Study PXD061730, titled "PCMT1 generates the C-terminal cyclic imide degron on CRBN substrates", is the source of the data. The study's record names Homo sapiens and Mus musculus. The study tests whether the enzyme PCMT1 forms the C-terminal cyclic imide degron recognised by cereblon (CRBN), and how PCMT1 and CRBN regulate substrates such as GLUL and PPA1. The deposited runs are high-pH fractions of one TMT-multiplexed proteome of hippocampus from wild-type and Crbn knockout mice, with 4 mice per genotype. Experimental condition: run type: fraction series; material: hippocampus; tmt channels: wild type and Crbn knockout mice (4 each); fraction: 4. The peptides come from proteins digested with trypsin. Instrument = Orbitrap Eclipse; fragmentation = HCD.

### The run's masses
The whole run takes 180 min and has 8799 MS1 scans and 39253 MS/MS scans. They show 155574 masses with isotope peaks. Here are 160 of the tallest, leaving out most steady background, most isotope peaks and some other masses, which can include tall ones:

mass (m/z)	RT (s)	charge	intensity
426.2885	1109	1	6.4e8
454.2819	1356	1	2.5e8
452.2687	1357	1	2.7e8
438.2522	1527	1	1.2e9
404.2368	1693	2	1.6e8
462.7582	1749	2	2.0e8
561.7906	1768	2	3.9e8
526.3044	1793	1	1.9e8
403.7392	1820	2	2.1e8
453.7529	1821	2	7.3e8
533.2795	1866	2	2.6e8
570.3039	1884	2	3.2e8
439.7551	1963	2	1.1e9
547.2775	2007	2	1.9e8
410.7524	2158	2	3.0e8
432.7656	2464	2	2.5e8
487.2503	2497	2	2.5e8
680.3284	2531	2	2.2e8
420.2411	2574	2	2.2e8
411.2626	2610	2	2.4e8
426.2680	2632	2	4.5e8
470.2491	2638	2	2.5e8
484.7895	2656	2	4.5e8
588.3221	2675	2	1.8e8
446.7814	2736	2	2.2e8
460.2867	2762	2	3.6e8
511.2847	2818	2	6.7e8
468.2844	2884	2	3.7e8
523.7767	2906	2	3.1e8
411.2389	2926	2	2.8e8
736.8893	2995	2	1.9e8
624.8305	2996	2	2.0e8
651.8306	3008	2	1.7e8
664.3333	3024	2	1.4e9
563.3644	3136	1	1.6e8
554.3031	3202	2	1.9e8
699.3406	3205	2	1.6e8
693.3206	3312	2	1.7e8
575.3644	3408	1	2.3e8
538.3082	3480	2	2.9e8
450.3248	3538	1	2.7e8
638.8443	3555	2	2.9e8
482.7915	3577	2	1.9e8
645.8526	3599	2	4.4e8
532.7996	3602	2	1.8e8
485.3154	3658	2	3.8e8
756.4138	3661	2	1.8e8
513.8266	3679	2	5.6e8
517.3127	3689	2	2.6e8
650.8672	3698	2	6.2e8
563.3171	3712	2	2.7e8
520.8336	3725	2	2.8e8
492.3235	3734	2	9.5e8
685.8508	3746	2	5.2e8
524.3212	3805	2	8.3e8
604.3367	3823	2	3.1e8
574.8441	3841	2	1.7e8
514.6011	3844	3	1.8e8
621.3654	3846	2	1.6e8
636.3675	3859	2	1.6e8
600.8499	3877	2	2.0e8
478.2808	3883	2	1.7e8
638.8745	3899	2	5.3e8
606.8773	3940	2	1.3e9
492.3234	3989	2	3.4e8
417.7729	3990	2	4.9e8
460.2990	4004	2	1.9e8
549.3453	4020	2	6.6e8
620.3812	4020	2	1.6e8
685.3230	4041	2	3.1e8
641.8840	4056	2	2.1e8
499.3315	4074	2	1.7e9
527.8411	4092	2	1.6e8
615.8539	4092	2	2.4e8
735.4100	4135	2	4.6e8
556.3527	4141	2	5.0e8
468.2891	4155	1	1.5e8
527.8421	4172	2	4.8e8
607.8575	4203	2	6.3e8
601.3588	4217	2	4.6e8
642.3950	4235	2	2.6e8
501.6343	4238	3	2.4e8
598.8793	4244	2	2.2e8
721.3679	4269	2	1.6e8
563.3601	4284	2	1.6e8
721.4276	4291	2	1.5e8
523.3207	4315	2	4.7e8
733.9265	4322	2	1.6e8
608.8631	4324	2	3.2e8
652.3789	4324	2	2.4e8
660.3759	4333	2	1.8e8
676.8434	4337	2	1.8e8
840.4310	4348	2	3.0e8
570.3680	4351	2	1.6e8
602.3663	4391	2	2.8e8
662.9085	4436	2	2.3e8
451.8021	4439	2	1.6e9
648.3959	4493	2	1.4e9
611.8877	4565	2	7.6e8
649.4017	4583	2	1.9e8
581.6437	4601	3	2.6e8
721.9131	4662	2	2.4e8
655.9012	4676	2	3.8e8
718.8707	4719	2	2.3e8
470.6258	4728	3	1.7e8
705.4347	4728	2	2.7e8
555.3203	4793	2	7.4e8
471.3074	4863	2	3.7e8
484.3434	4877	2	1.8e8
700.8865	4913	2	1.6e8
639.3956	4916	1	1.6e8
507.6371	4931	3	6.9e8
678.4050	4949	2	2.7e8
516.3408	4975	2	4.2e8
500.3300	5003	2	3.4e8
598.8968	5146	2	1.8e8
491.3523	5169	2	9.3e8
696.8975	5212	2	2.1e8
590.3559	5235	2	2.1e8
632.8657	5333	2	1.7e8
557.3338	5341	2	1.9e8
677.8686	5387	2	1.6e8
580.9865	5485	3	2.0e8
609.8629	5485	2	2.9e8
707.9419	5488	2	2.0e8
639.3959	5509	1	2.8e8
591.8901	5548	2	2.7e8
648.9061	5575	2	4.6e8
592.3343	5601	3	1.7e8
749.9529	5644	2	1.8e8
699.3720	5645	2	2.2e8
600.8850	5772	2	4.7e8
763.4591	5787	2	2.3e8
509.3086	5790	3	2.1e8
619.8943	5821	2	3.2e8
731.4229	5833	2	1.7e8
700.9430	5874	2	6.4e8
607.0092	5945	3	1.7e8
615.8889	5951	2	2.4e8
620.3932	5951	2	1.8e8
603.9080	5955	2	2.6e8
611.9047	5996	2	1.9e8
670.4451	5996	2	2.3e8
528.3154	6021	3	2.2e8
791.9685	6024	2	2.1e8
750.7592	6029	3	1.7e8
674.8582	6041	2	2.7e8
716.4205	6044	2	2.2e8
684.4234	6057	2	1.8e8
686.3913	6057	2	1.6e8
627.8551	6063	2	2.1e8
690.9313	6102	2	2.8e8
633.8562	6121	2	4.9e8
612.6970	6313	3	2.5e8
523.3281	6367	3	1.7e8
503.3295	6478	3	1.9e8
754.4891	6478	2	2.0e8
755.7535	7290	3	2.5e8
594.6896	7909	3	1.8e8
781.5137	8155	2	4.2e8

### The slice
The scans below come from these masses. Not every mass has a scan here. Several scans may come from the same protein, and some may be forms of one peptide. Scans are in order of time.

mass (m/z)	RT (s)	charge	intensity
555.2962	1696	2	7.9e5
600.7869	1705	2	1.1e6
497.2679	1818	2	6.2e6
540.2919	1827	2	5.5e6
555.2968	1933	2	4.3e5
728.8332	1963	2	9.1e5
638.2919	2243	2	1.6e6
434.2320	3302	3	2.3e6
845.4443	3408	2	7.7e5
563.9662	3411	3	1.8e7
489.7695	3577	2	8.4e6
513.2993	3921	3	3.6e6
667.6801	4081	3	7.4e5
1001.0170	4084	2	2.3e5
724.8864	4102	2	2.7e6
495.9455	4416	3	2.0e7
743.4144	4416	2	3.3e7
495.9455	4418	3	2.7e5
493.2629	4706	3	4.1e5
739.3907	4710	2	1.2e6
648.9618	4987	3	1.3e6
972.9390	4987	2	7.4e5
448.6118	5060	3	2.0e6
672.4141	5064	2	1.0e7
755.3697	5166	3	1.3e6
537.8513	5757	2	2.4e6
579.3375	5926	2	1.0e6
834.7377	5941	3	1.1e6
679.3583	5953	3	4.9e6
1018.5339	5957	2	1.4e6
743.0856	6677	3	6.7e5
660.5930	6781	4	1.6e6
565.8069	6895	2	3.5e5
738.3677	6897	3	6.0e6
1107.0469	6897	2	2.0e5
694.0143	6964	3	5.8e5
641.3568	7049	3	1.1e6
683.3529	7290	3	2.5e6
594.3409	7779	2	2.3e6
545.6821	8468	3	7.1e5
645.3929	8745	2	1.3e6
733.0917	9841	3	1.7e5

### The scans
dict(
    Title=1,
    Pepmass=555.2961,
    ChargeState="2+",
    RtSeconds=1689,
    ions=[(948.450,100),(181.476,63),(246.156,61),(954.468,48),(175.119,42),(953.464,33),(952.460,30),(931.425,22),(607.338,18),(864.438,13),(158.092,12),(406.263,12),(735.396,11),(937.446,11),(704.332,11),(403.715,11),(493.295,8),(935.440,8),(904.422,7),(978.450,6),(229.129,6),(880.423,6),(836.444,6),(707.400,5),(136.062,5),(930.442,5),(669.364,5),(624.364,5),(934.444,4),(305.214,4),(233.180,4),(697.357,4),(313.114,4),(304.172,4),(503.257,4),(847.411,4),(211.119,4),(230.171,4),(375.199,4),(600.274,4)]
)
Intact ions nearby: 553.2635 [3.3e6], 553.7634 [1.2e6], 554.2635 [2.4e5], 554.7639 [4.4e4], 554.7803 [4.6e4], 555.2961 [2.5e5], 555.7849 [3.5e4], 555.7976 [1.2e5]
Peptide: [+304.2071]-TSNQEAR
Certainty: secure
Ions assigned:
  175.119 y1
  246.156 y2
  375.199 y3
  503.257 y4
  704.332 y6
  406.263 b1
  493.295 b2
  607.338 b3
  735.396 b4
  864.438 b5
  158.092 y1-17
  229.129 y2-17
  600.274 y5-17
  847.411 b5-17
  707.400 a4
  836.444 a5
  305.214 cleaved tag

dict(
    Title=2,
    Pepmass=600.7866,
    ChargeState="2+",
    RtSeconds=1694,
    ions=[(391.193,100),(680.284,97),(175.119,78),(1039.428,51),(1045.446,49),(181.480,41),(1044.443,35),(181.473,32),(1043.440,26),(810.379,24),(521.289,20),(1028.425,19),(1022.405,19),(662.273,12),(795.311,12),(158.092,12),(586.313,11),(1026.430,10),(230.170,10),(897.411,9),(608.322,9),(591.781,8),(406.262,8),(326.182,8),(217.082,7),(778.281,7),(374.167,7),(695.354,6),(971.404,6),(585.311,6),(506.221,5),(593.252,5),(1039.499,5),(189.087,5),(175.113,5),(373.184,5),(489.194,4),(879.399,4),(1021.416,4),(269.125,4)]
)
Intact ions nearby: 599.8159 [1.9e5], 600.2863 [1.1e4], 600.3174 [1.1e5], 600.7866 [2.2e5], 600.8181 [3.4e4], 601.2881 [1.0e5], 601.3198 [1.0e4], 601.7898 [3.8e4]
Peptide: [+304.2071]-TN[+0.9840]SSDSER
Certainty: secure
Ions assigned:
  175.119 y1
  391.193 y3
  506.221 y4
  593.252 y5
  680.284 y6
  795.311 y7
  406.262 b1
  521.289 b2
  608.322 b3
  695.354 b4
  810.379 b5
  897.411 b6
  158.092 y1-17
  373.184 y3-18
  374.167 y3-17
  489.194 y4-17
  662.273 y6-18
  778.281 y7-17
  879.399 b6-18
  591.781 prec-18^2
  189.087 int(SE-28)
  217.082 int(SE)

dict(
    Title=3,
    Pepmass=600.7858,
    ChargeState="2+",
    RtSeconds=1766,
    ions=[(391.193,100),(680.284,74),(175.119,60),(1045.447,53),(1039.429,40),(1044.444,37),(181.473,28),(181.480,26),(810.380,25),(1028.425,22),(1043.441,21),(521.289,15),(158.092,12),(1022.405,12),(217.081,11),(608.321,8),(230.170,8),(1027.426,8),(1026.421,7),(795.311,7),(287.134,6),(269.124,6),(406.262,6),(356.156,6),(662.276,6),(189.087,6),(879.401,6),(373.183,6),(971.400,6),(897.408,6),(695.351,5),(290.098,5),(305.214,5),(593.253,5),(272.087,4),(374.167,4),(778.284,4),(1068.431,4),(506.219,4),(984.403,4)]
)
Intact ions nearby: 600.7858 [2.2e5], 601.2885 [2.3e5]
The same precursor as scan 2. The peaks in common include that scan's b5, b6, y1, y3, y4, y5, y6 and y7.
Peptide: [+304.2071]-TN[+0.9840]SSDSER
Certainty: secure
Ions assigned:
  175.119 y1
  391.193 y3
  506.219 y4
  593.253 y5
  680.284 y6
  795.311 y7
  406.262 b1
  521.289 b2
  608.321 b3
  695.351 b4
  810.380 b5
  897.408 b6
  158.092 y1-17
  287.134 y2-17
  373.183 y3-18
  374.167 y3-17
  662.276 y6-18
  778.284 y7-17
  879.401 b6-18
  189.087 int(SE-28)
  217.081 int(SE)
  272.087 int(N[+0.9840]SS-18)
  290.098 int(N[+0.9840]SS)
  305.214 cleaved tag

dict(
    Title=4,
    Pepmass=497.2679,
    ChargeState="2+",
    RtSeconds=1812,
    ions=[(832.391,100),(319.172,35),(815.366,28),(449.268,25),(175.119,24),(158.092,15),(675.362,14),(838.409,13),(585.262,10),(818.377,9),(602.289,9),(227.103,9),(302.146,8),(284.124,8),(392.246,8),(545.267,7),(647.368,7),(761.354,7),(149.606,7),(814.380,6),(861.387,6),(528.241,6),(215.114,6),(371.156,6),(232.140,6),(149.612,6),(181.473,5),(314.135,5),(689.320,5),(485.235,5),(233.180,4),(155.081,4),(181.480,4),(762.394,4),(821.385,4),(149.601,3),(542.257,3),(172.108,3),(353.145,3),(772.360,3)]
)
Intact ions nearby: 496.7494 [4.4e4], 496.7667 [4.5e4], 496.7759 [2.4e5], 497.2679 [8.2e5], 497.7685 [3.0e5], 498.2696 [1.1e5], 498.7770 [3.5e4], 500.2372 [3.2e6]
Peptide: [+304.2071]-SGPESGR
Certainty: secure
Ions assigned:
  175.119 y1
  232.140 y2
  319.172 y3
  545.267 y5
  602.289 y6
  392.246 b1
  449.268 b2
  675.362 b4
  762.394 b5
  158.092 y1-17
  215.114 y2-17
  302.146 y3-17
  528.241 y5-17
  585.262 y6-17
  647.368 a4
  155.081 int(GP)
  227.103 int(PE)
  284.124 int(GPE)
  314.135 int(PES)
  371.156 int(GPES)

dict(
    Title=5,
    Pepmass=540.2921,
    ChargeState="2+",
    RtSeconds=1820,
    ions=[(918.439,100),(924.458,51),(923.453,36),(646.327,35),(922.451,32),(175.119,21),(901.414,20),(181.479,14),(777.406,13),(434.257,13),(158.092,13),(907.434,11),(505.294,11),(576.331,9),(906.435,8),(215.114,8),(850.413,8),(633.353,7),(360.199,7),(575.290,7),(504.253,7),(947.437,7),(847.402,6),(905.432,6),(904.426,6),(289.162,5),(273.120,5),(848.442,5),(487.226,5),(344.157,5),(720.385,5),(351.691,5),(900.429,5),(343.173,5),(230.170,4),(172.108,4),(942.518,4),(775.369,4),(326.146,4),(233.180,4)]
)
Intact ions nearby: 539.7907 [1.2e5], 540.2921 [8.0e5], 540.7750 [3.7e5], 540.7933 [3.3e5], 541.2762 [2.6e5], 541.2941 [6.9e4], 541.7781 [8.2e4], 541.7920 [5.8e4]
Peptide: [+304.2071]-EAAGSGAGR
Certainty: secure
Ions assigned:
  175.119 y1
  360.199 y4
  504.253 y6
  575.290 y7
  646.327 y8
  434.257 b1
  505.294 b2
  576.331 b3
  633.353 b4
  720.385 b5
  777.406 b6
  848.442 b7
  158.092 y1-17
  215.114 y2-17
  343.173 y4-17
  487.226 y6-17
  273.120 int(AGSG)

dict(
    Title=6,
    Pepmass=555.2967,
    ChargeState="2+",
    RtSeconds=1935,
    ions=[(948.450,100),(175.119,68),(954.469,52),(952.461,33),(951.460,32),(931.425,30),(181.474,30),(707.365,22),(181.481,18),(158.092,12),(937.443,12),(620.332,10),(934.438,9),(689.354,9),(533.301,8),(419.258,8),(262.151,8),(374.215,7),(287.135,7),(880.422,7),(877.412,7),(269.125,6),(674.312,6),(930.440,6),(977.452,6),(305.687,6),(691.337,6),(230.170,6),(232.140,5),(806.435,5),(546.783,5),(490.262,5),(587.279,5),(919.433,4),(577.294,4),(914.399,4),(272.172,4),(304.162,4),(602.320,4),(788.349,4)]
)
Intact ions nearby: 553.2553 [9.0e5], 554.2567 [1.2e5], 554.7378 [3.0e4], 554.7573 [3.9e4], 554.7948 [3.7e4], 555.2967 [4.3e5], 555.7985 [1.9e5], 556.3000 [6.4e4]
Peptide: [+304.2071]-NNSSVER
Certainty: secure
Ions assigned:
  175.119 y1
  304.162 y2
  490.262 y4
  577.294 y5
  691.337 y6
  419.258 b1
  533.301 b2
  620.332 b3
  707.365 b4
  806.435 b5
  158.092 y1-17
  287.135 y2-17
  674.312 y6-17
  602.320 b3-18
  689.354 b4-18
  546.783 prec-17^2

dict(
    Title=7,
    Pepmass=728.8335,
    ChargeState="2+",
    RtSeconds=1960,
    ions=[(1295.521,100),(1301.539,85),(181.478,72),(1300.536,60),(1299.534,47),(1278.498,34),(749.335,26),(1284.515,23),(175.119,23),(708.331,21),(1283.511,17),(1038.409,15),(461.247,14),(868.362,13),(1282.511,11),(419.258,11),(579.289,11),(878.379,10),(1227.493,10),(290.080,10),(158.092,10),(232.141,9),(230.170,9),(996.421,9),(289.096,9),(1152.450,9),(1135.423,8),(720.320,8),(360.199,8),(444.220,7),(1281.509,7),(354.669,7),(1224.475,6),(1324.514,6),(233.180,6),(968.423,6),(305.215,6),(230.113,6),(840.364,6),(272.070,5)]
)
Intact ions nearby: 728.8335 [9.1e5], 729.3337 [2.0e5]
Peptide: [+304.2071]-NC[+57.0215]EC[+57.0215]QTQGR
Certainty: secure
Ions assigned:
  175.119 y1
  232.141 y2
  360.199 y3
  461.247 y4
  749.335 y6
  878.379 y7
  1038.409 y8
  419.258 b1
  579.289 b2
  708.331 b3
  868.362 b4
  996.421 b5
  158.092 y1-17
  444.220 y4-17
  840.364 a4
  968.423 a5
  720.320 prec-17^2
  305.215 cleaved tag

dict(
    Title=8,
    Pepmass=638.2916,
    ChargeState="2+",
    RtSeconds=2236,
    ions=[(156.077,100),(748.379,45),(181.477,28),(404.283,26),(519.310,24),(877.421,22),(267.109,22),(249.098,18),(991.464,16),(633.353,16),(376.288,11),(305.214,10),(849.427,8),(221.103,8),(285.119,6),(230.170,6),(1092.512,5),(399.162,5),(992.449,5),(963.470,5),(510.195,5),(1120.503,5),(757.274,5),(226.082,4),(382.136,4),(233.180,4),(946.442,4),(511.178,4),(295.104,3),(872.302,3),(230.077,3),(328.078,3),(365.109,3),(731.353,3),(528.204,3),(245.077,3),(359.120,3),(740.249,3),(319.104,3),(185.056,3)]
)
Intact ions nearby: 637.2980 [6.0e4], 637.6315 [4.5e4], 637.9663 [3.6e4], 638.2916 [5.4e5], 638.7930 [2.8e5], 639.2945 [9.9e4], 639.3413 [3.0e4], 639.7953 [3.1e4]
Peptide: [+304.2071]-VDNDENEH
Certainty: secure
Ions assigned:
  156.077 y1
  285.119 y2
  399.162 y3
  528.204 y4
  757.274 y6
  872.302 y7
  404.283 b1
  519.310 b2
  633.353 b3
  748.379 b4
  877.421 b5
  991.464 b6
  1120.503 b7
  267.109 y2-18
  382.136 y3-17
  510.195 y4-18
  511.178 y4-17
  740.249 y6-17
  731.353 b4-17
  376.288 a1
  849.427 a5
  963.470 a6
  1092.512 a7
  230.077 int(DN)
  245.077 int(DE)
  359.120 int(NDE)
  305.214 cleaved tag

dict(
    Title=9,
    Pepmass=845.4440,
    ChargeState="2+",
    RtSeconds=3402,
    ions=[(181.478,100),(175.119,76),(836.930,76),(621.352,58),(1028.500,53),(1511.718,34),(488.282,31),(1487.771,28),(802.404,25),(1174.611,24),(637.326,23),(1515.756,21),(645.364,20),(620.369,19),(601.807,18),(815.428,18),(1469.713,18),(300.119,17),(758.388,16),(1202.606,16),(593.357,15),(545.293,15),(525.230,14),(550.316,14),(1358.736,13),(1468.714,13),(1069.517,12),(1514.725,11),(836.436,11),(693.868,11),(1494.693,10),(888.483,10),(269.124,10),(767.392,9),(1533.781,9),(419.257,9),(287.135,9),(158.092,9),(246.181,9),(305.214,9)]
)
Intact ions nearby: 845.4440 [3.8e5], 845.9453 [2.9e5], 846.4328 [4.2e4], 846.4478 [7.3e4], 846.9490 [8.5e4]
Peptide: [+304.2071]-NSRPEANEALER
Certainty: secure
Ions assigned:
  175.119 y1
  488.282 y4
  802.404 y7
  1028.500 y9
  419.257 b1
  888.483 b5
  1202.606 b8
  601.807 b8^2
  637.326 b9^2
  693.868 b10^2
  758.388 b11^2
  158.092 y1-17
  287.135 y2-17
  645.364 b3-17
  1174.611 a8
  836.436 prec-18^2
  836.930 prec-17^2
  305.214 cleaved tag

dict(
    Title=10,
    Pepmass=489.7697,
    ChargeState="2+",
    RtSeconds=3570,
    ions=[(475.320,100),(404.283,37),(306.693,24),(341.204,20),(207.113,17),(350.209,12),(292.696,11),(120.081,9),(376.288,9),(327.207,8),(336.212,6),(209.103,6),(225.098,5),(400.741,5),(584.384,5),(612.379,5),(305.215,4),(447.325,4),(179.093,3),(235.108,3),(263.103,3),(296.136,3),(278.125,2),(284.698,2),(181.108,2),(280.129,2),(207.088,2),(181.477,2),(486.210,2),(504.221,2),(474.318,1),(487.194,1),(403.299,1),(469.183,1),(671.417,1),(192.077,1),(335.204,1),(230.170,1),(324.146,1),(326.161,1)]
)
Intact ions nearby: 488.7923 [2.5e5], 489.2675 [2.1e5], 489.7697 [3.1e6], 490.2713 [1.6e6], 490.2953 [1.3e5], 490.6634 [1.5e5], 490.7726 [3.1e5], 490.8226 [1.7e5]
Peptide: [+304.2071]-VAHSGFG
Certainty: favoured
Ions assigned:
  280.129 y3
  504.221 y5
  404.283 b1
  475.320 b2
  612.379 b3
  350.209 b4^2
  486.210 y5-18
  341.204 b4-18^2
  376.288 a1
  447.325 a2
  584.384 a3
  181.108 int(AH-28)
  207.088 int(HS-18)
  209.103 int(AH)
  225.098 int(HS)
  278.125 int(AHS-18)
  296.136 int(AHS)
  120.081 Imm-F
  305.215 cleaved tag

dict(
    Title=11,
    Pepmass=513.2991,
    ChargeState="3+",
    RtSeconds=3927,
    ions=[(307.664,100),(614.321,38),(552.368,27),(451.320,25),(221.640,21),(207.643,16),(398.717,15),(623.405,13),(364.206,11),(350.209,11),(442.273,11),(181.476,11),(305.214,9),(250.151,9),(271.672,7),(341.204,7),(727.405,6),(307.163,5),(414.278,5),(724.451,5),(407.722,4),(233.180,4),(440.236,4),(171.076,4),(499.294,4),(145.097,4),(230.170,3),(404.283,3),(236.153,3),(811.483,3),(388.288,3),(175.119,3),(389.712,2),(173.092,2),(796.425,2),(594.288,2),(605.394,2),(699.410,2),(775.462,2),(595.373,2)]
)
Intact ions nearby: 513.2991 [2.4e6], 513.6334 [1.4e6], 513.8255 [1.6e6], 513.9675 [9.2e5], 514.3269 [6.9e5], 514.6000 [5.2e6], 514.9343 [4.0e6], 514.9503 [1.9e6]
Peptide: [+304.2071]-HGDLSTATK[+304.2071]
Certainty: secure
Ions assigned:
  451.320 y1
  552.368 y2
  623.405 y3
  724.451 y4
  811.483 y5
  442.273 b1
  221.640 b1^2
  499.294 b2
  250.151 b2^2
  614.321 b3
  307.664 b3^2
  727.405 b4
  364.206 b4^2
  407.722 b5^2
  605.394 y3-18
  796.425 b5-18
  398.717 b5-18^2
  414.278 a1
  699.410 a4
  145.097 int(TA-28)
  173.092 int(TA)
  305.214 cleaved tag

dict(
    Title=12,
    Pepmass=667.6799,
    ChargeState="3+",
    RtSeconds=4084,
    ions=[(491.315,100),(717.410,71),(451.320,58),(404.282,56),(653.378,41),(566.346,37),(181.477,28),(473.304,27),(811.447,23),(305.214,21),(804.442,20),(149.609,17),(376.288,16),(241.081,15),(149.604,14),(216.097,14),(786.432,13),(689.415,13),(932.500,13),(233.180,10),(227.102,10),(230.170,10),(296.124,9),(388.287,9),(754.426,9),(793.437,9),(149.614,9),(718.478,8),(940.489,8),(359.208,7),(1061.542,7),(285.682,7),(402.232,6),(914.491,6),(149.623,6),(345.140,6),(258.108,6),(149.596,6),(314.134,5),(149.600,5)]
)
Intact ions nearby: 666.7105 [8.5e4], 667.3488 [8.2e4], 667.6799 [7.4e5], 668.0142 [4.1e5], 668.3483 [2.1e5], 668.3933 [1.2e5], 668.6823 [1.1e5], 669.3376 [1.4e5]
Peptide: [+304.2071]-VSPESQEEGTSDK[+304.2071]
Certainty: secure
Ions assigned:
  451.320 y1
  566.346 y2
  653.378 y3
  754.426 y4
  811.447 y5
  940.489 y6
  404.282 b1
  491.315 b2
  717.410 b4
  804.442 b5
  932.500 b6
  1061.542 b7
  793.437 y5-18
  473.304 b2-18
  786.432 b5-18
  914.491 b6-18
  376.288 a1
  689.415 a4
  216.097 int(SQ)
  227.102 int(PE)
  258.108 int(QE)
  296.124 int(SPE-18)
  314.134 int(SPE)
  345.140 int(ESQ)
  305.214 cleaved tag

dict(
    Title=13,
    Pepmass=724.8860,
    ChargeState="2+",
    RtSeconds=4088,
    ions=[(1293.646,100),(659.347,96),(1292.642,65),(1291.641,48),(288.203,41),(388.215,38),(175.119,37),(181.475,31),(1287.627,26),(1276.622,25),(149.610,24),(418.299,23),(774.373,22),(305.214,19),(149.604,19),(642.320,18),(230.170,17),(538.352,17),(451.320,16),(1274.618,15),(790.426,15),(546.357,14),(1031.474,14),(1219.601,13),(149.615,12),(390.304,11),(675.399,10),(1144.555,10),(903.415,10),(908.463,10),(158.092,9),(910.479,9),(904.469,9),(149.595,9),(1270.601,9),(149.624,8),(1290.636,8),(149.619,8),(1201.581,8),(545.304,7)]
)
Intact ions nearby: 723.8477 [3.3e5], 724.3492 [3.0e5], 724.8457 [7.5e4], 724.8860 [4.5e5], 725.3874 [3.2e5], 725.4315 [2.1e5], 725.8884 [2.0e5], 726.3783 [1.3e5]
Peptide: [+304.2071]-LQEDNQELR
Certainty: secure
Ions assigned:
  175.119 y1
  288.203 y2
  545.304 y4
  659.347 y5
  774.373 y6
  903.415 y7
  1031.474 y8
  418.299 b1
  546.357 b2
  675.399 b3
  790.426 b4
  904.469 b5
  158.092 y1-17
  642.320 y5-17
  390.304 a1
  305.214 cleaved tag

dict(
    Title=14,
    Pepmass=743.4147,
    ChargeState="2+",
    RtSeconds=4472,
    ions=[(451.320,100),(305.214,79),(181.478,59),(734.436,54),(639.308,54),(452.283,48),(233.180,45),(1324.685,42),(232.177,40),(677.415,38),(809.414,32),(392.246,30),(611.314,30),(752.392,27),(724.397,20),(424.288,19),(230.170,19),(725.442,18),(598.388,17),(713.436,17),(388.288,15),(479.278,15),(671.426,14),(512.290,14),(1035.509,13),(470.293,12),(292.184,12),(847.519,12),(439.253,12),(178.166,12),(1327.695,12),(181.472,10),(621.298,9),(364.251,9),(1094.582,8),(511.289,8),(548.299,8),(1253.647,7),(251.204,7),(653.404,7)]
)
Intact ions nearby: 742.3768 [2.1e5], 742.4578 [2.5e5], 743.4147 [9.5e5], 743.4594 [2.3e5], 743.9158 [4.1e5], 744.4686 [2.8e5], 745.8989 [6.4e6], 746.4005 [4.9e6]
Peptide: [+304.2071]-SSC[+57.0215]LGPEK[+304.2071]
Certainty: secure
Ions assigned:
  451.320 y1
  677.415 y3
  734.436 y4
  847.519 y5
  1094.582 y7
  392.246 b1
  479.278 b2
  639.308 b3
  752.392 b4
  809.414 b5
  1035.509 b7
  621.298 b3-18
  364.251 a1
  611.314 a3
  724.397 a4
  305.214 cleaved tag

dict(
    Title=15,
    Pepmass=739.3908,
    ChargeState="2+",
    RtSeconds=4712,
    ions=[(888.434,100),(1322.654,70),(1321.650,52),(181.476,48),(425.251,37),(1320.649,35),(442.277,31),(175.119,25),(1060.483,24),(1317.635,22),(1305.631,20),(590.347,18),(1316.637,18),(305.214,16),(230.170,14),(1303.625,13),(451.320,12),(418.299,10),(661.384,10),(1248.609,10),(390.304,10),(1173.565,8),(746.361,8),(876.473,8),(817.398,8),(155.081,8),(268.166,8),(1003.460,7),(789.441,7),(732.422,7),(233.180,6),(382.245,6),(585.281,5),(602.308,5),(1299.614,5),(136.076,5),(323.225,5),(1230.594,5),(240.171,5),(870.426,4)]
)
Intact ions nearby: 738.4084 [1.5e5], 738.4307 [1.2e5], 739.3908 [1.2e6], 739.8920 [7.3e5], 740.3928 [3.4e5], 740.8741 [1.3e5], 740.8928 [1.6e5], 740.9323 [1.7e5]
Peptide: [+304.2071]-LGDAAGSC[+57.0215]PGIR
Certainty: secure
Ions assigned:
  175.119 y1
  442.277 y4
  602.308 y5
  746.361 y7
  817.398 y8
  888.434 y9
  1003.460 y10
  1060.483 y11
  418.299 b1
  590.347 b3
  661.384 b4
  732.422 b5
  789.441 b6
  876.473 b7
  425.251 y4-17
  585.281 y5-17
  870.426 y9-18
  390.304 a1
  155.081 int(PG)
  268.166 int(PGI)
  305.214 cleaved tag

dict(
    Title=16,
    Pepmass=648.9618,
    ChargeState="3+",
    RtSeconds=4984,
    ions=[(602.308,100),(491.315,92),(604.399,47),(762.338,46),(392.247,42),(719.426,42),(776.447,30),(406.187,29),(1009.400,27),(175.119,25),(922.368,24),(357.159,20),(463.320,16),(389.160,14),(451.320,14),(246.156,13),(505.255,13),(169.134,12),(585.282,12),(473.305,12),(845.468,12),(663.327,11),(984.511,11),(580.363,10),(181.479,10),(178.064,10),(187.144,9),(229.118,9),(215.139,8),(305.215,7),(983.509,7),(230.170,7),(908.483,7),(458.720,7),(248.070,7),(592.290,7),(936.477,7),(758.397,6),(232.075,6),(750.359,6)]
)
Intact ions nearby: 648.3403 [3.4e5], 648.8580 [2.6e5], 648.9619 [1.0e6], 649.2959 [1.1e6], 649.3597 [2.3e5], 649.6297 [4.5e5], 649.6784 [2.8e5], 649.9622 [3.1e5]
Peptide: [+304.2071]-SVLDGC[+57.0215]SC[+57.0215]C[+57.0215]PVC[+57.0215]AR
Certainty: secure
Ions assigned:
  175.119 y1
  246.156 y2
  406.187 y3
  505.255 y4
  602.308 y5
  762.338 y6
  922.368 y7
  1009.400 y8
  392.247 b1
  491.315 b2
  604.399 b3
  719.426 b4
  776.447 b5
  936.477 b6
  389.160 y3-17
  585.282 y5-17
  473.305 b2-18
  463.320 a2
  908.483 a6
  229.118 int(LD)
  232.075 int(C[+57.0215]A)
  248.070 int(C[+57.0215]S)
  357.159 int(C[+57.0215]PV)
  305.215 cleaved tag

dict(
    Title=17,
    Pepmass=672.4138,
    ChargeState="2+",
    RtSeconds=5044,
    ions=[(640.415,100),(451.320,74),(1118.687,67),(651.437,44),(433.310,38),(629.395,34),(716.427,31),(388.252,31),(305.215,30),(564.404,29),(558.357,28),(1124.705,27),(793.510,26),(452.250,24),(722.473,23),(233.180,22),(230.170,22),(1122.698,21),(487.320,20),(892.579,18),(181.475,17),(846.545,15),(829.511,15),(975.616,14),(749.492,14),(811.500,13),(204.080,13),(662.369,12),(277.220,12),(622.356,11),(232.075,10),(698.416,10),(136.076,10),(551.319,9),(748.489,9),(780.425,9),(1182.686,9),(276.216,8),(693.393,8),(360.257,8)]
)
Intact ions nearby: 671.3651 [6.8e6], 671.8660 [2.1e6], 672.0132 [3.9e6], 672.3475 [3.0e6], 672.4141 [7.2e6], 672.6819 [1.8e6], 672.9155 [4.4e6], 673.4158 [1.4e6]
Peptide: [+304.2071]-M[+15.9949]VAASIK[+304.2071]
Certainty: secure
Ions assigned:
  451.320 y1
  564.404 y2
  651.437 y3
  722.473 y4
  793.510 y5
  892.579 y6
  452.250 b1
  551.319 b2
  622.356 b3
  693.393 b4
  780.425 b5
  433.310 y1-18
  388.252 y5-18^2
  487.320 b2-64
  558.357 b3-64
  629.395 b4-64
  716.427 b5-64
  829.511 b6-64
  640.415 prec-64^2
  305.215 cleaved tag

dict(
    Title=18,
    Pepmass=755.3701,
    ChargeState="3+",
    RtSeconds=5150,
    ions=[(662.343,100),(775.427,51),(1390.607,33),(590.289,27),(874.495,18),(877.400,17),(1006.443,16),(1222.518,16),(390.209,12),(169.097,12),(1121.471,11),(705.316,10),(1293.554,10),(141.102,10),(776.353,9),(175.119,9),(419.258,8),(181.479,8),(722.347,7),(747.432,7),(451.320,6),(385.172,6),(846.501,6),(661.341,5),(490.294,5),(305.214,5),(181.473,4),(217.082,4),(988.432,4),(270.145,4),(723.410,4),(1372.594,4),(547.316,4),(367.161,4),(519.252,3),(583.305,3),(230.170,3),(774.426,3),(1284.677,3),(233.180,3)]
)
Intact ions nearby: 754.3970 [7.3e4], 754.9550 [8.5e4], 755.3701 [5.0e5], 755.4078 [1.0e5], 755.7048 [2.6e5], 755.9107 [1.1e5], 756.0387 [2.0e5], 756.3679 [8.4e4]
Peptide: [+304.2071]-NAGDLVPATDETADAESGAR
Certainty: secure
Ions assigned:
  175.119 y1
  390.209 y4
  519.252 y5
  590.289 y6
  705.316 y7
  776.353 y8
  877.400 y9
  1006.443 y10
  1121.471 y11
  1222.518 y12
  1293.554 y13
  1390.607 y14
  419.258 b1
  490.294 b2
  547.316 b3
  662.343 b4
  775.427 b5
  874.495 b6
  988.432 y10-18
  1372.594 y14-18
  747.432 a5
  846.501 a6
  141.102 int(PA-28)
  169.097 int(PA)
  217.082 int(TD)
  270.145 int(PAT)
  385.172 int(PATD)
  305.214 cleaved tag

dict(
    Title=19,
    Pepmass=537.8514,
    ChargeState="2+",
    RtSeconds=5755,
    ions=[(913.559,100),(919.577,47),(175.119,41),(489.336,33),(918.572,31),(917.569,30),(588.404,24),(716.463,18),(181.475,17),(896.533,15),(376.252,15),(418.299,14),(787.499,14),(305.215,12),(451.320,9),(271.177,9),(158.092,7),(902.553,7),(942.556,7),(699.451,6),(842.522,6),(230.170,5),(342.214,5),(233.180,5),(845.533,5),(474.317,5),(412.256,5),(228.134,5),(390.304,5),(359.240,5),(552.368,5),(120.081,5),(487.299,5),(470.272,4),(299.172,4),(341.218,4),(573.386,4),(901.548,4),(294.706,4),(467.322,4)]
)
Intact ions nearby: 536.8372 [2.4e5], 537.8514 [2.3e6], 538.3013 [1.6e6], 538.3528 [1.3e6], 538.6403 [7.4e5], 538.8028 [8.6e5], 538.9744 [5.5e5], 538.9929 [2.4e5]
Peptide: [+304.2071]-ALVQALR
Certainty: secure
Ions assigned:
  175.119 y1
  359.240 y3
  487.299 y4
  699.451 y6
  376.252 b1
  489.336 b2
  588.404 b3
  716.463 b4
  787.499 b5
  158.092 y1-17
  271.177 y2-17
  342.214 y3-17
  470.272 y4-17
  299.172 int(VQA)
  341.218 int(LVQ)
  412.256 int(LVQA)
  305.215 cleaved tag

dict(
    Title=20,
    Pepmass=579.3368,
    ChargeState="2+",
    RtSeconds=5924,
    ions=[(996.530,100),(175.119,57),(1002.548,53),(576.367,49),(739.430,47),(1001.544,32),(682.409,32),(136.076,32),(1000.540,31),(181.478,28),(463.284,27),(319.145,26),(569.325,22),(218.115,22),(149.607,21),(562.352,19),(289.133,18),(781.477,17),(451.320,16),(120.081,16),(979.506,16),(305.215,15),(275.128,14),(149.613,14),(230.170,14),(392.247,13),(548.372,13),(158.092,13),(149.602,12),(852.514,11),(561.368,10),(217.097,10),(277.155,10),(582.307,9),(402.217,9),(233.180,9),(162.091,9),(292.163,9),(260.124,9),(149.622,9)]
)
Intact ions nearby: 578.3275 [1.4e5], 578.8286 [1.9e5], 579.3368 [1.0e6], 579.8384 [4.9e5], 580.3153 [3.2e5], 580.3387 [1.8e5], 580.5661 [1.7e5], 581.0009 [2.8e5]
Peptide: [+304.2071]-SAIYLMR
Certainty: secure
Ions assigned:
  175.119 y1
  582.307 y4
  392.247 b1
  463.284 b2
  576.367 b3
  739.430 b4
  852.514 b5
  158.092 y1-17
  289.133 y2-17
  402.217 y3-17
  548.372 a3
  136.076 Imm-Y
  305.215 cleaved tag

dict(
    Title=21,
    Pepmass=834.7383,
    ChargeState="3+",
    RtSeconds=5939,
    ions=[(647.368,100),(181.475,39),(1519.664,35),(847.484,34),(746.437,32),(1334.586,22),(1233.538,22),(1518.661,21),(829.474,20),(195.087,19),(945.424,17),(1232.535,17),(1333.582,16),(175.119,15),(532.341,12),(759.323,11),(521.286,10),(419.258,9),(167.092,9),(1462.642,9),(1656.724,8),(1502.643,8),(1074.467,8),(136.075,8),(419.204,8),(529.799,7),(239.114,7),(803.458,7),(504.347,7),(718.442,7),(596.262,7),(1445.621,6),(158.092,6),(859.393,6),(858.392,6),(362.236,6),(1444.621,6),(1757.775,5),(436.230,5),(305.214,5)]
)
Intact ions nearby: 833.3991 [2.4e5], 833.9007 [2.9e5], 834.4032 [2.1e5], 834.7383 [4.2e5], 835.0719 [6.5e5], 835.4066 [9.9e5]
Peptide: [+304.2071]-GGLDVTHGQTGTESVYC[+57.0215]NFR
Certainty: secure
Ions assigned:
  175.119 y1
  436.230 y3
  596.262 y4
  759.323 y5
  858.392 y6
  945.424 y7
  1074.467 y8
  1232.535 y10
  1333.582 y11
  1518.661 y13
  362.236 b1
  419.258 b2
  532.341 b3
  647.368 b4
  746.437 b5
  847.484 b6
  521.286 b8^2
  158.092 y1-17
  419.204 y3-17
  1444.621 y12-17
  829.474 b6-18
  504.347 a3
  718.442 a5
  167.092 int(HG-28)
  195.087 int(HG)
  239.114 int(TH)
  136.075 Imm-Y
  305.214 cleaved tag
  859.393 y6 13C
  1233.538 y10 13C
  1334.586 y11 13C
  1445.621 y12-17 13C
  1519.664 y13 13C

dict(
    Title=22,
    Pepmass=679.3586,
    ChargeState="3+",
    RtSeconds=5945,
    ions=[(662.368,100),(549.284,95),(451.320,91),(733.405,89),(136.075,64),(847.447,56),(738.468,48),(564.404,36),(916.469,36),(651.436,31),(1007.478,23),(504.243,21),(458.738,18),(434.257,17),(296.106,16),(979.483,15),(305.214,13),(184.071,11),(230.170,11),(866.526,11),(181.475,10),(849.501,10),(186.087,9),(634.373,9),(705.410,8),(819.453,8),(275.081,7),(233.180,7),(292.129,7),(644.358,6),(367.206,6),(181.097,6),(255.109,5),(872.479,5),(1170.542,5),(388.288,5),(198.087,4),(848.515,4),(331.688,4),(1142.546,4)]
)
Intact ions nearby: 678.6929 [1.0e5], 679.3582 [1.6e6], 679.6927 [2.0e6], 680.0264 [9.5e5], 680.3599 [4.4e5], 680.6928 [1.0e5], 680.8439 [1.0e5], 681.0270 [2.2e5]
Peptide: [+304.2071]-EDLANC[+57.0215]YQSSLK[+304.2071]
Certainty: secure
Ions assigned:
  451.320 y1
  564.404 y2
  651.436 y3
  738.468 y4
  866.526 y5
  434.257 b1
  549.284 b2
  662.368 b3
  733.405 b4
  847.447 b5
  1007.478 b6
  1170.542 b7
  848.515 y5-18
  849.501 y5-17
  644.358 b3-18
  634.373 a3
  705.410 a4
  819.453 a5
  979.483 a6
  1142.546 a7
  186.087 int(AN)
  275.081 int(NC[+57.0215])
  292.129 int(YQ)
  136.075 Imm-Y
  305.214 cleaved tag

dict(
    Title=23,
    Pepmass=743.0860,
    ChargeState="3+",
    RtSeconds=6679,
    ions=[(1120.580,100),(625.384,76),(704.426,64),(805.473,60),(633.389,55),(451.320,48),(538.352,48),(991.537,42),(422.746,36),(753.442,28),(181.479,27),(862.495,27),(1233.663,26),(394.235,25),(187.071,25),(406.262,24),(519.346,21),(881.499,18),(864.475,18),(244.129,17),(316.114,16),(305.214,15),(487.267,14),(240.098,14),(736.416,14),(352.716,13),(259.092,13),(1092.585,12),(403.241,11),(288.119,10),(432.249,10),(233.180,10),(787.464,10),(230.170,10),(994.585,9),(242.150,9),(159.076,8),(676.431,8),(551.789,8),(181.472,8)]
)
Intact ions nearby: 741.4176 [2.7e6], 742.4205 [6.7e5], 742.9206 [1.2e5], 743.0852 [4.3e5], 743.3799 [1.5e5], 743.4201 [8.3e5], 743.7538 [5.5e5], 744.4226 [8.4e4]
Peptide: [+304.2071]-TLNATGEEIIQQSSK[+304.2071]
Certainty: secure
Ions assigned:
  451.320 y1
  538.352 y2
  625.384 y3
  753.442 y4
  881.499 y5
  994.585 y6
  406.262 b1
  519.346 b2
  633.389 b3
  704.426 b4
  805.473 b5
  862.495 b6
  991.537 b7
  1120.580 b8
  1233.663 b9
  736.416 y4-17
  864.475 y5-17
  432.249 y5-18^2
  787.464 b5-18
  676.431 a4
  1092.585 a8
  159.076 int(TG)
  187.071 int(GE)
  242.150 int(IQ)
  259.092 int(EE)
  288.119 int(TGE)
  316.114 int(GEE)
  305.214 cleaved tag

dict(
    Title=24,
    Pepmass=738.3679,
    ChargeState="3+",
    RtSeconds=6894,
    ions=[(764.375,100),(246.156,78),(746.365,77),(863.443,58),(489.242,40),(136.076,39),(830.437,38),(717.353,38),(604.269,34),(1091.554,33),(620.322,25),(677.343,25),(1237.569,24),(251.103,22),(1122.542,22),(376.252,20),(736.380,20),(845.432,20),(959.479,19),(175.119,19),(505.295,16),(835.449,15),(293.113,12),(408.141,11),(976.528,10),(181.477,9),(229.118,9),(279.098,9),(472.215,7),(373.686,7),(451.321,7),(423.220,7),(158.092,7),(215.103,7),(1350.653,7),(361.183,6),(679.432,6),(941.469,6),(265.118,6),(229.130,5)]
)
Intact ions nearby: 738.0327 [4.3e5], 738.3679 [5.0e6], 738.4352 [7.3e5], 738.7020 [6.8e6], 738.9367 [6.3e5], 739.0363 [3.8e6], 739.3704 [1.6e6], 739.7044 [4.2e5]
Peptide: [+304.2071]-AEDGSVIDYELIDQDAR
Certainty: secure
Ions assigned:
  175.119 y1
  246.156 y2
  361.183 y3
  489.242 y4
  604.269 y5
  717.353 y6
  830.437 y7
  959.479 y8
  1122.542 y9
  1237.569 y10
  1350.653 y11
  376.252 b1
  505.295 b2
  620.322 b3
  677.343 b4
  764.375 b5
  863.443 b6
  976.528 b7
  1091.554 b8
  158.092 y1-17
  229.130 y2-17
  472.215 y4-17
  941.469 y8-18
  746.365 b5-18
  845.432 b6-18
  736.380 a5
  835.449 a6
  229.118 int(ID)
  251.103 int(DY-28)
  265.118 int(YE-28)
  279.098 int(DY)
  293.113 int(YE)
  408.141 int(DYE)
  136.076 Imm-Y

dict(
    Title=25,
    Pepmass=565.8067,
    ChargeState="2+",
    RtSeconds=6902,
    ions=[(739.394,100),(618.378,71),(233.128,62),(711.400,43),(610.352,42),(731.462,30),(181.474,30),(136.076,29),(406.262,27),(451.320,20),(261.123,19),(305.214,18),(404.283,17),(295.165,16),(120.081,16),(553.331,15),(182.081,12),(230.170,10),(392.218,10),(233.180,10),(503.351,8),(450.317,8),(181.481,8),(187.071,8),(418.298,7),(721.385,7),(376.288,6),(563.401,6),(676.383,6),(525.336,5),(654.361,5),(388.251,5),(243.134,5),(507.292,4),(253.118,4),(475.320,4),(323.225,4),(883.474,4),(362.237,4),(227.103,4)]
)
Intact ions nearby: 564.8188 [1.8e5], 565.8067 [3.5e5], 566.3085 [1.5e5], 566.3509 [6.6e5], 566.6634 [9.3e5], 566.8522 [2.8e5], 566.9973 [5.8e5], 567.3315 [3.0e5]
Peptide: [+304.2071]-TFGEPYL
Certainty: secure
Ions assigned:
  295.165 y2
  392.218 y3
  406.262 b1
  553.331 b2
  610.352 b3
  739.394 b4
  721.385 b4-18
  525.336 a2
  711.400 a4
  120.081 Imm-F
  136.076 Imm-Y
  305.214 cleaved tag

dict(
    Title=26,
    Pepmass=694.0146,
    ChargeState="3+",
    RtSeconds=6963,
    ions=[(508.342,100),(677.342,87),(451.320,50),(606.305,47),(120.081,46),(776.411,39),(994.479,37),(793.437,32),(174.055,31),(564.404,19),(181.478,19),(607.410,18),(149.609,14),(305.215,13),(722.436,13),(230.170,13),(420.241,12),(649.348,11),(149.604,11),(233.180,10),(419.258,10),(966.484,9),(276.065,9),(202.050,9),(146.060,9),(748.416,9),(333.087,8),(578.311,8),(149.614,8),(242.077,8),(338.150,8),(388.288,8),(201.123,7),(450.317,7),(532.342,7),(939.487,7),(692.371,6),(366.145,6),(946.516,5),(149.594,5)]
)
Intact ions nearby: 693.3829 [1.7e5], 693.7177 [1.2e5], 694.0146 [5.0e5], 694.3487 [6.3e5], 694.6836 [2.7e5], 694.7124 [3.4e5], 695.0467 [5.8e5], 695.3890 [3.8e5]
Peptide: [+304.2071]-DGEAVW[+31.9898]FGC[+57.0215]DVGK[+304.2071]
Certainty: probable
Ions assigned:
  451.320 y1
  508.342 y2
  607.410 y3
  722.436 y4
  939.487 y6
  420.241 b1
  606.305 b3
  677.342 b4
  776.411 b5
  994.479 b6
  578.311 a3
  649.348 a4
  748.416 a5
  966.484 a6
  276.065 int(C[+57.0215]D)
  333.087 int(GC[+57.0215]D)
  338.150 int(W[+31.9898]F-28)
  366.145 int(W[+31.9898]F)
  120.081 Imm-F
  305.215 cleaved tag

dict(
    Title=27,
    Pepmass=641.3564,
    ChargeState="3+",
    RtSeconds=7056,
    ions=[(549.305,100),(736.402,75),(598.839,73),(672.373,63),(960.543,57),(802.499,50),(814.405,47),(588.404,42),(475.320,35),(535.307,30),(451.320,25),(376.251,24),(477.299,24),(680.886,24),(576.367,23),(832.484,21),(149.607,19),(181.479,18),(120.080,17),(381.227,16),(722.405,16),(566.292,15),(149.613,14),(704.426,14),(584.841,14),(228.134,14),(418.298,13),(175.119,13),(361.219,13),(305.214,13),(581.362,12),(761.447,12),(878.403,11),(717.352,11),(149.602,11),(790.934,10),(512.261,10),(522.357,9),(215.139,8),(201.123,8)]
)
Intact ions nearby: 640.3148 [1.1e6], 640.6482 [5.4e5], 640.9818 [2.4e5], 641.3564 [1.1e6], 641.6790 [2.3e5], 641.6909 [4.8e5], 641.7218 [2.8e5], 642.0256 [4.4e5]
Peptide: [+304.2071]-ATVQGAQHVFQHVVP
Certainty: secure
Ions assigned:
  215.139 y2
  376.251 b1
  477.299 b2
  576.367 b3
  704.426 b4
  761.447 b5
  832.484 b6
  960.543 b7
  549.305 b8^2
  598.839 b9^2
  672.373 b10^2
  736.402 b11^2
  201.123 int(TV)
  228.134 int(VQ)
  512.261 int(QHVF)
  120.080 Imm-F
  305.214 cleaved tag

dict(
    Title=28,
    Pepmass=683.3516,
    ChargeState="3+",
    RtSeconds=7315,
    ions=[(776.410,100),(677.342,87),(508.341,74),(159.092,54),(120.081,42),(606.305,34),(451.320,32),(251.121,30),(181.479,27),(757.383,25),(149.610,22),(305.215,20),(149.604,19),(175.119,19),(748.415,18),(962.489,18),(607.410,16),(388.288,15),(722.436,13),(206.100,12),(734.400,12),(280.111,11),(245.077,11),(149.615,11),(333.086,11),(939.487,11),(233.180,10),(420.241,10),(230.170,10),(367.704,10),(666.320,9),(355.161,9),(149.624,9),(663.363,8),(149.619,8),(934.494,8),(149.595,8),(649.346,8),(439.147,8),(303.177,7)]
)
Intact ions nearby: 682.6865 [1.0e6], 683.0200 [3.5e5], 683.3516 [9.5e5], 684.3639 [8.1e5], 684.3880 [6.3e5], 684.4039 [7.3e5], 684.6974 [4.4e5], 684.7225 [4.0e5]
Relative to scan 26, this peptide measures about 31.99 Da lighter. Recurring here: scan 26's b3, b4, b5, y1, y2, y3, y4 and y6. Moved by the same mass: that scan's b6 to 962.489.
Peptide: [+304.2071]-DGEAVWFGC[+57.0215]DVGK[+304.2071]
Certainty: secure
Ions assigned:
  451.320 y1
  508.341 y2
  607.410 y3
  722.436 y4
  939.487 y6
  420.241 b1
  606.305 b3
  677.342 b4
  776.410 b5
  962.489 b6
  649.346 a4
  748.415 a5
  934.494 a6
  333.086 int(GC[+57.0215]D)
  120.081 Imm-F
  159.092 Imm-W
  305.215 cleaved tag

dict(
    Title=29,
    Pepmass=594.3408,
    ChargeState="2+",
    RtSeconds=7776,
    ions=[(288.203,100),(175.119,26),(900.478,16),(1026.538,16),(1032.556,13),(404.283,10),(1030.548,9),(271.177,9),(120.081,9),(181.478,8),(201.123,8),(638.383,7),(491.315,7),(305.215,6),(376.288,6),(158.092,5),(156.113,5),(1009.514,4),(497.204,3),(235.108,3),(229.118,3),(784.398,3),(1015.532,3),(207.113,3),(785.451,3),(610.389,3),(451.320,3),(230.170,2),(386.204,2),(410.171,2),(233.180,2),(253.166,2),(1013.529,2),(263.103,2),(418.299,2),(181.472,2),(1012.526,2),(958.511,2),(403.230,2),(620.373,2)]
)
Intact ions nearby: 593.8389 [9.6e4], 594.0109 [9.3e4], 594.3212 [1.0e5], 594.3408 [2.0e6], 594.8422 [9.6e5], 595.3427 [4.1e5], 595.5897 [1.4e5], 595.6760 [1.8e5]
Peptide: [+304.2071]-VSFFDLR
Certainty: secure
Ions assigned:
  175.119 y1
  288.203 y2
  403.230 y3
  784.398 y6
  404.283 b1
  491.315 b2
  638.383 b3
  785.451 b4
  900.478 b5
  158.092 y1-17
  271.177 y2-17
  386.204 y3-17
  620.373 b3-18
  376.288 a1
  610.389 a3
  201.123 int(DL-28)
  207.113 int(SF-28)
  229.118 int(DL)
  235.108 int(SF)
  263.103 int(FD)
  410.171 int(FFD)
  497.204 int(SFFD)
  120.081 Imm-F
  305.215 cleaved tag

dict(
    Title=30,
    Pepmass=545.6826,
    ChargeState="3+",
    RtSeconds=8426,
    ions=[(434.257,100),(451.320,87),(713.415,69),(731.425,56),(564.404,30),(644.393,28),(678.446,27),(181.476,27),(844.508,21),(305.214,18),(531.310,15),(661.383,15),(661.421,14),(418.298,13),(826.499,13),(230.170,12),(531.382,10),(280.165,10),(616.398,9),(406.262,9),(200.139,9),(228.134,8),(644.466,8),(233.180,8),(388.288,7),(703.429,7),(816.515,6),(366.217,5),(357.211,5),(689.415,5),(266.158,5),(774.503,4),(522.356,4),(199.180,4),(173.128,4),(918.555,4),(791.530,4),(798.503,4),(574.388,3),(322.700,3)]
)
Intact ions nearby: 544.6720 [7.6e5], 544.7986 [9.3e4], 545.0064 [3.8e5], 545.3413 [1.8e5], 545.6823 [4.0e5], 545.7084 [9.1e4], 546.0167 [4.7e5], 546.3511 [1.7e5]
Peptide: [+304.2071]-EPLSLINLK[+304.2071]
Certainty: secure
Ions assigned:
  451.320 y1
  564.404 y2
  678.446 y3
  791.530 y4
  434.257 b1
  531.310 b2
  644.393 b3
  731.425 b4
  844.508 b5
  661.421 y3-17
  774.503 y4-17
  713.415 b4-18
  826.499 b5-18
  406.262 a1
  616.398 a3
  703.429 a4
  816.515 a5
  200.139 int(IN-28)
  228.134 int(IN)
  305.214 cleaved tag

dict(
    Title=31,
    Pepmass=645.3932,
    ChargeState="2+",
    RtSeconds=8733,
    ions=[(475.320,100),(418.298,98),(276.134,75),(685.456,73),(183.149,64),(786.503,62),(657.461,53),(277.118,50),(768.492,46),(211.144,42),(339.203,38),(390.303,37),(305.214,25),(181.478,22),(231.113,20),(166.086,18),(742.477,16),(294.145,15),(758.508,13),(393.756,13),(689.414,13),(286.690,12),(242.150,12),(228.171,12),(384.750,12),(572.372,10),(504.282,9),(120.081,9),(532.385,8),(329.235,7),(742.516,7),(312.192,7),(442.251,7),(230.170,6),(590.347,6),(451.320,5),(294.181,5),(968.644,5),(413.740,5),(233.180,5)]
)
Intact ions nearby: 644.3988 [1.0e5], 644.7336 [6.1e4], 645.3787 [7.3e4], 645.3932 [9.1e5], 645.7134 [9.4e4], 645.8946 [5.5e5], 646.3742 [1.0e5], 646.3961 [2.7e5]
Peptide: [+304.2071]-IGPITPLQF
Certainty: secure
Ions assigned:
  166.086 y1
  294.145 y2
  504.282 y4
  418.298 b1
  475.320 b2
  572.372 b3
  685.456 b4
  786.503 b5
  276.134 y2-18
  277.118 y2-17
  768.492 b5-18
  390.303 a1
  657.461 a4
  758.508 a5
  183.149 int(PI-28)
  211.144 int(PI)
  242.150 int(LQ)
  294.181 int(PIT-18)
  312.192 int(PIT)
  339.203 int(PLQ)
  120.081 Imm-F
  305.214 cleaved tag

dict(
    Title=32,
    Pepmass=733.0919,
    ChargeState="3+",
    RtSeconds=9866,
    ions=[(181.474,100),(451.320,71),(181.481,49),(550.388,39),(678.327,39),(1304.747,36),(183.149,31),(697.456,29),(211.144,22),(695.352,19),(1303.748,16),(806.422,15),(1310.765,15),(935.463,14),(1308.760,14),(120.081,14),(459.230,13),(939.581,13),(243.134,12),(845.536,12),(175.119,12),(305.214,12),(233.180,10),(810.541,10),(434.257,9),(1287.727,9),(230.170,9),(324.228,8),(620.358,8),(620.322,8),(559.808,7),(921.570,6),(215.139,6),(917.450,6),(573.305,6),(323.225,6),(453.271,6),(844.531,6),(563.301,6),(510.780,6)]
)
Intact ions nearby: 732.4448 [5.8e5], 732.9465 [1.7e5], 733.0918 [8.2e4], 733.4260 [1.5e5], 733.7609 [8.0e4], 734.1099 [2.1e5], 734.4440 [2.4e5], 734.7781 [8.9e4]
Peptide: EEDK[+304.2071]EPLIELFVK[+304.2071]
Certainty: secure
Ions assigned:
  451.320 y1
  550.388 y2
  697.456 y3
  810.541 y4
  939.581 y5
  806.422 b4
  935.463 b5
  573.305 b7^2
  921.570 y5-18
  917.450 b5-18
  459.230 b5-18^2
  324.228 int(PLI)
  453.271 int(EPLI)
  120.081 Imm-F
  305.214 cleaved tag

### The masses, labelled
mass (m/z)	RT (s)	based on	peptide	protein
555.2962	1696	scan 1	[+304.2071]-TSNQEAR	Dmd
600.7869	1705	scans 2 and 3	[+304.2071]-TN[+0.9840]SSDSER	Pacs1
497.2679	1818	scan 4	[+304.2071]-SGPESGR	Ablim3
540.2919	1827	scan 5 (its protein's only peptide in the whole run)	[+304.2071]-EAAGSGAGR	Slc22a23 (rests on one peptide)
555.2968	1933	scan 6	[+304.2071]-NNSSVER	Cdkn2aip
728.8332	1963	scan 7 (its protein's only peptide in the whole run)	[+304.2071]-NC[+57.0215]EC[+57.0215]QTQGR	Itgb2 (rests on one peptide)
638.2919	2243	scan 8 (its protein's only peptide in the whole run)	[+304.2071]-VDNDENEH	Npm1 (rests on one peptide)
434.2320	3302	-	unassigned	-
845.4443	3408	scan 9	[+304.2071]-NSRPEANEALER	Clic4
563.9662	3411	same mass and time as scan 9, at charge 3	[+304.2071]-NSRPEANEALER	Clic4
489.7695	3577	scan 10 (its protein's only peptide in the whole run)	[+304.2071]-VAHSGFG (uncertain)	CNPY2, if the peptide is right (rests on one peptide)
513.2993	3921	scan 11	[+304.2071]-HGDLSTATK[+304.2071]	Ablim3
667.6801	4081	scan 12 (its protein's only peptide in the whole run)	[+304.2071]-VSPESQEEGTSDK[+304.2071]	Lpcat2 (rests on one peptide)
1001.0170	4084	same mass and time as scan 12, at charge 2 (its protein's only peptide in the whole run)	[+304.2071]-VSPESQEEGTSDK[+304.2071]	Lpcat2 (rests on one peptide)
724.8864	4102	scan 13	[+304.2071]-LQEDNQELR	Ccdc85a
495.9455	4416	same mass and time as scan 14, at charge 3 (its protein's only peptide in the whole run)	[+304.2071]-SSC[+57.0215]LGPEK[+304.2071]	Ca4 (rests on one peptide)
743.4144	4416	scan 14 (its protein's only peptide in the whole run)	[+304.2071]-SSC[+57.0215]LGPEK[+304.2071]	Ca4 (rests on one peptide)
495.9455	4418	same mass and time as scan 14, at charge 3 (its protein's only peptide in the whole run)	[+304.2071]-SSC[+57.0215]LGPEK[+304.2071]	Ca4 (rests on one peptide)
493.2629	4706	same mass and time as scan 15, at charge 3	[+304.2071]-LGDAAGSC[+57.0215]PGIR	Ccdc85a
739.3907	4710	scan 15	[+304.2071]-LGDAAGSC[+57.0215]PGIR	Ccdc85a
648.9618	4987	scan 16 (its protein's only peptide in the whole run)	[+304.2071]-SVLDGC[+57.0215]SC[+57.0215]C[+57.0215]PVC[+57.0215]AR	Ccn3 (rests on one peptide)
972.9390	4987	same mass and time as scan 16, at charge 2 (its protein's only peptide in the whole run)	[+304.2071]-SVLDGC[+57.0215]SC[+57.0215]C[+57.0215]PVC[+57.0215]AR	Ccn3 (rests on one peptide)
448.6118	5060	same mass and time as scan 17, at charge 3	[+304.2071]-M[+15.9949]VAASIK[+304.2071]	Blmh
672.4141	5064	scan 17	[+304.2071]-M[+15.9949]VAASIK[+304.2071]	Blmh
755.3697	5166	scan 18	[+304.2071]-NAGDLVPATDETADAESGAR	Cdkn2aip
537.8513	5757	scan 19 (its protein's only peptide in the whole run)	[+304.2071]-ALVQALR	Pnpla8 (rests on one peptide)
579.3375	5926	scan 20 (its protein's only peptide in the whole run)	[+304.2071]-SAIYLMR	Itfg1 (rests on one peptide)
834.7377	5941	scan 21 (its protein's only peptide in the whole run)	[+304.2071]-GGLDVTHGQTGTESVYC[+57.0215]NFR	Rap1gap (rests on one peptide)
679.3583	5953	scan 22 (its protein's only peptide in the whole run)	[+304.2071]-EDLANC[+57.0215]YQSSLK[+304.2071]	Macrod2 (rests on one peptide)
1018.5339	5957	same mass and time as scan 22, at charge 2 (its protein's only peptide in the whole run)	[+304.2071]-EDLANC[+57.0215]YQSSLK[+304.2071]	Macrod2 (rests on one peptide)
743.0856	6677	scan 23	[+304.2071]-TLNATGEEIIQQSSK[+304.2071]	Dmd
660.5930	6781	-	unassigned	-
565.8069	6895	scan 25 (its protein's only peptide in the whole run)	[+304.2071]-TFGEPYL	DENND4A (rests on one peptide)
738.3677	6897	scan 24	[+304.2071]-AEDGSVIDYELIDQDAR	Anxa2
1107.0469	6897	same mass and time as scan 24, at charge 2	[+304.2071]-AEDGSVIDYELIDQDAR	Anxa2
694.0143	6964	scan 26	[+304.2071]-DGEAVW[+31.9898]FGC[+57.0215]DVGK[+304.2071]	Blmh
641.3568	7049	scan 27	[+304.2071]-ATVQGAQHVFQHVVP	Blmh
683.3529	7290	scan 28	[+304.2071]-DGEAVWFGC[+57.0215]DVGK[+304.2071]	Blmh
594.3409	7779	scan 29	[+304.2071]-VSFFDLR	Eif3i
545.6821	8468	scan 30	[+304.2071]-EPLSLINLK[+304.2071]	Pgam5
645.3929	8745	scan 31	[+304.2071]-IGPITPLQF	Blmh
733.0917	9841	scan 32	EEDK[+304.2071]EPLIELFVK[+304.2071]	Clic4

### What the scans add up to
- Scans 1 and 23: 2 peptides of Dystrophin (Dmd, P11531). These scans cover residues 2163-2177 and 2534-2540 of its 3678 residues.
- Scans 4 and 11: 2 peptides of Actin-binding LIM protein 3 (Ablim3, Q69ZX8). These scans cover residues 400-406 and 449-457 of its 682 residues.
- Scans 6 and 18: 2 peptides of CDKN2A-interacting protein (Cdkn2aip, Q8BI72). These scans cover residues 42-61 and 143-149 of its 563 residues.
- Scans 9 and 32: 2 peptides of Chloride intracellular channel protein 4 (Clic4, Q9QYB1). These scans cover residues 12-24 and 131-142 of its 253 residues.
- Scans 13 and 15: 2 peptides of Coiled-coil domain-containing protein 85A (Ccdc85a, Q5SP85). These scans cover residues 93-101 and 477-488 of its 500 residues.
- Scans 17, 26, 27, 28 and 31: 4 peptides of Bleomycin hydrolase (Blmh, Q8R016). These scans cover residues 44-58, 245-253 and 311-330 of its 455 residues.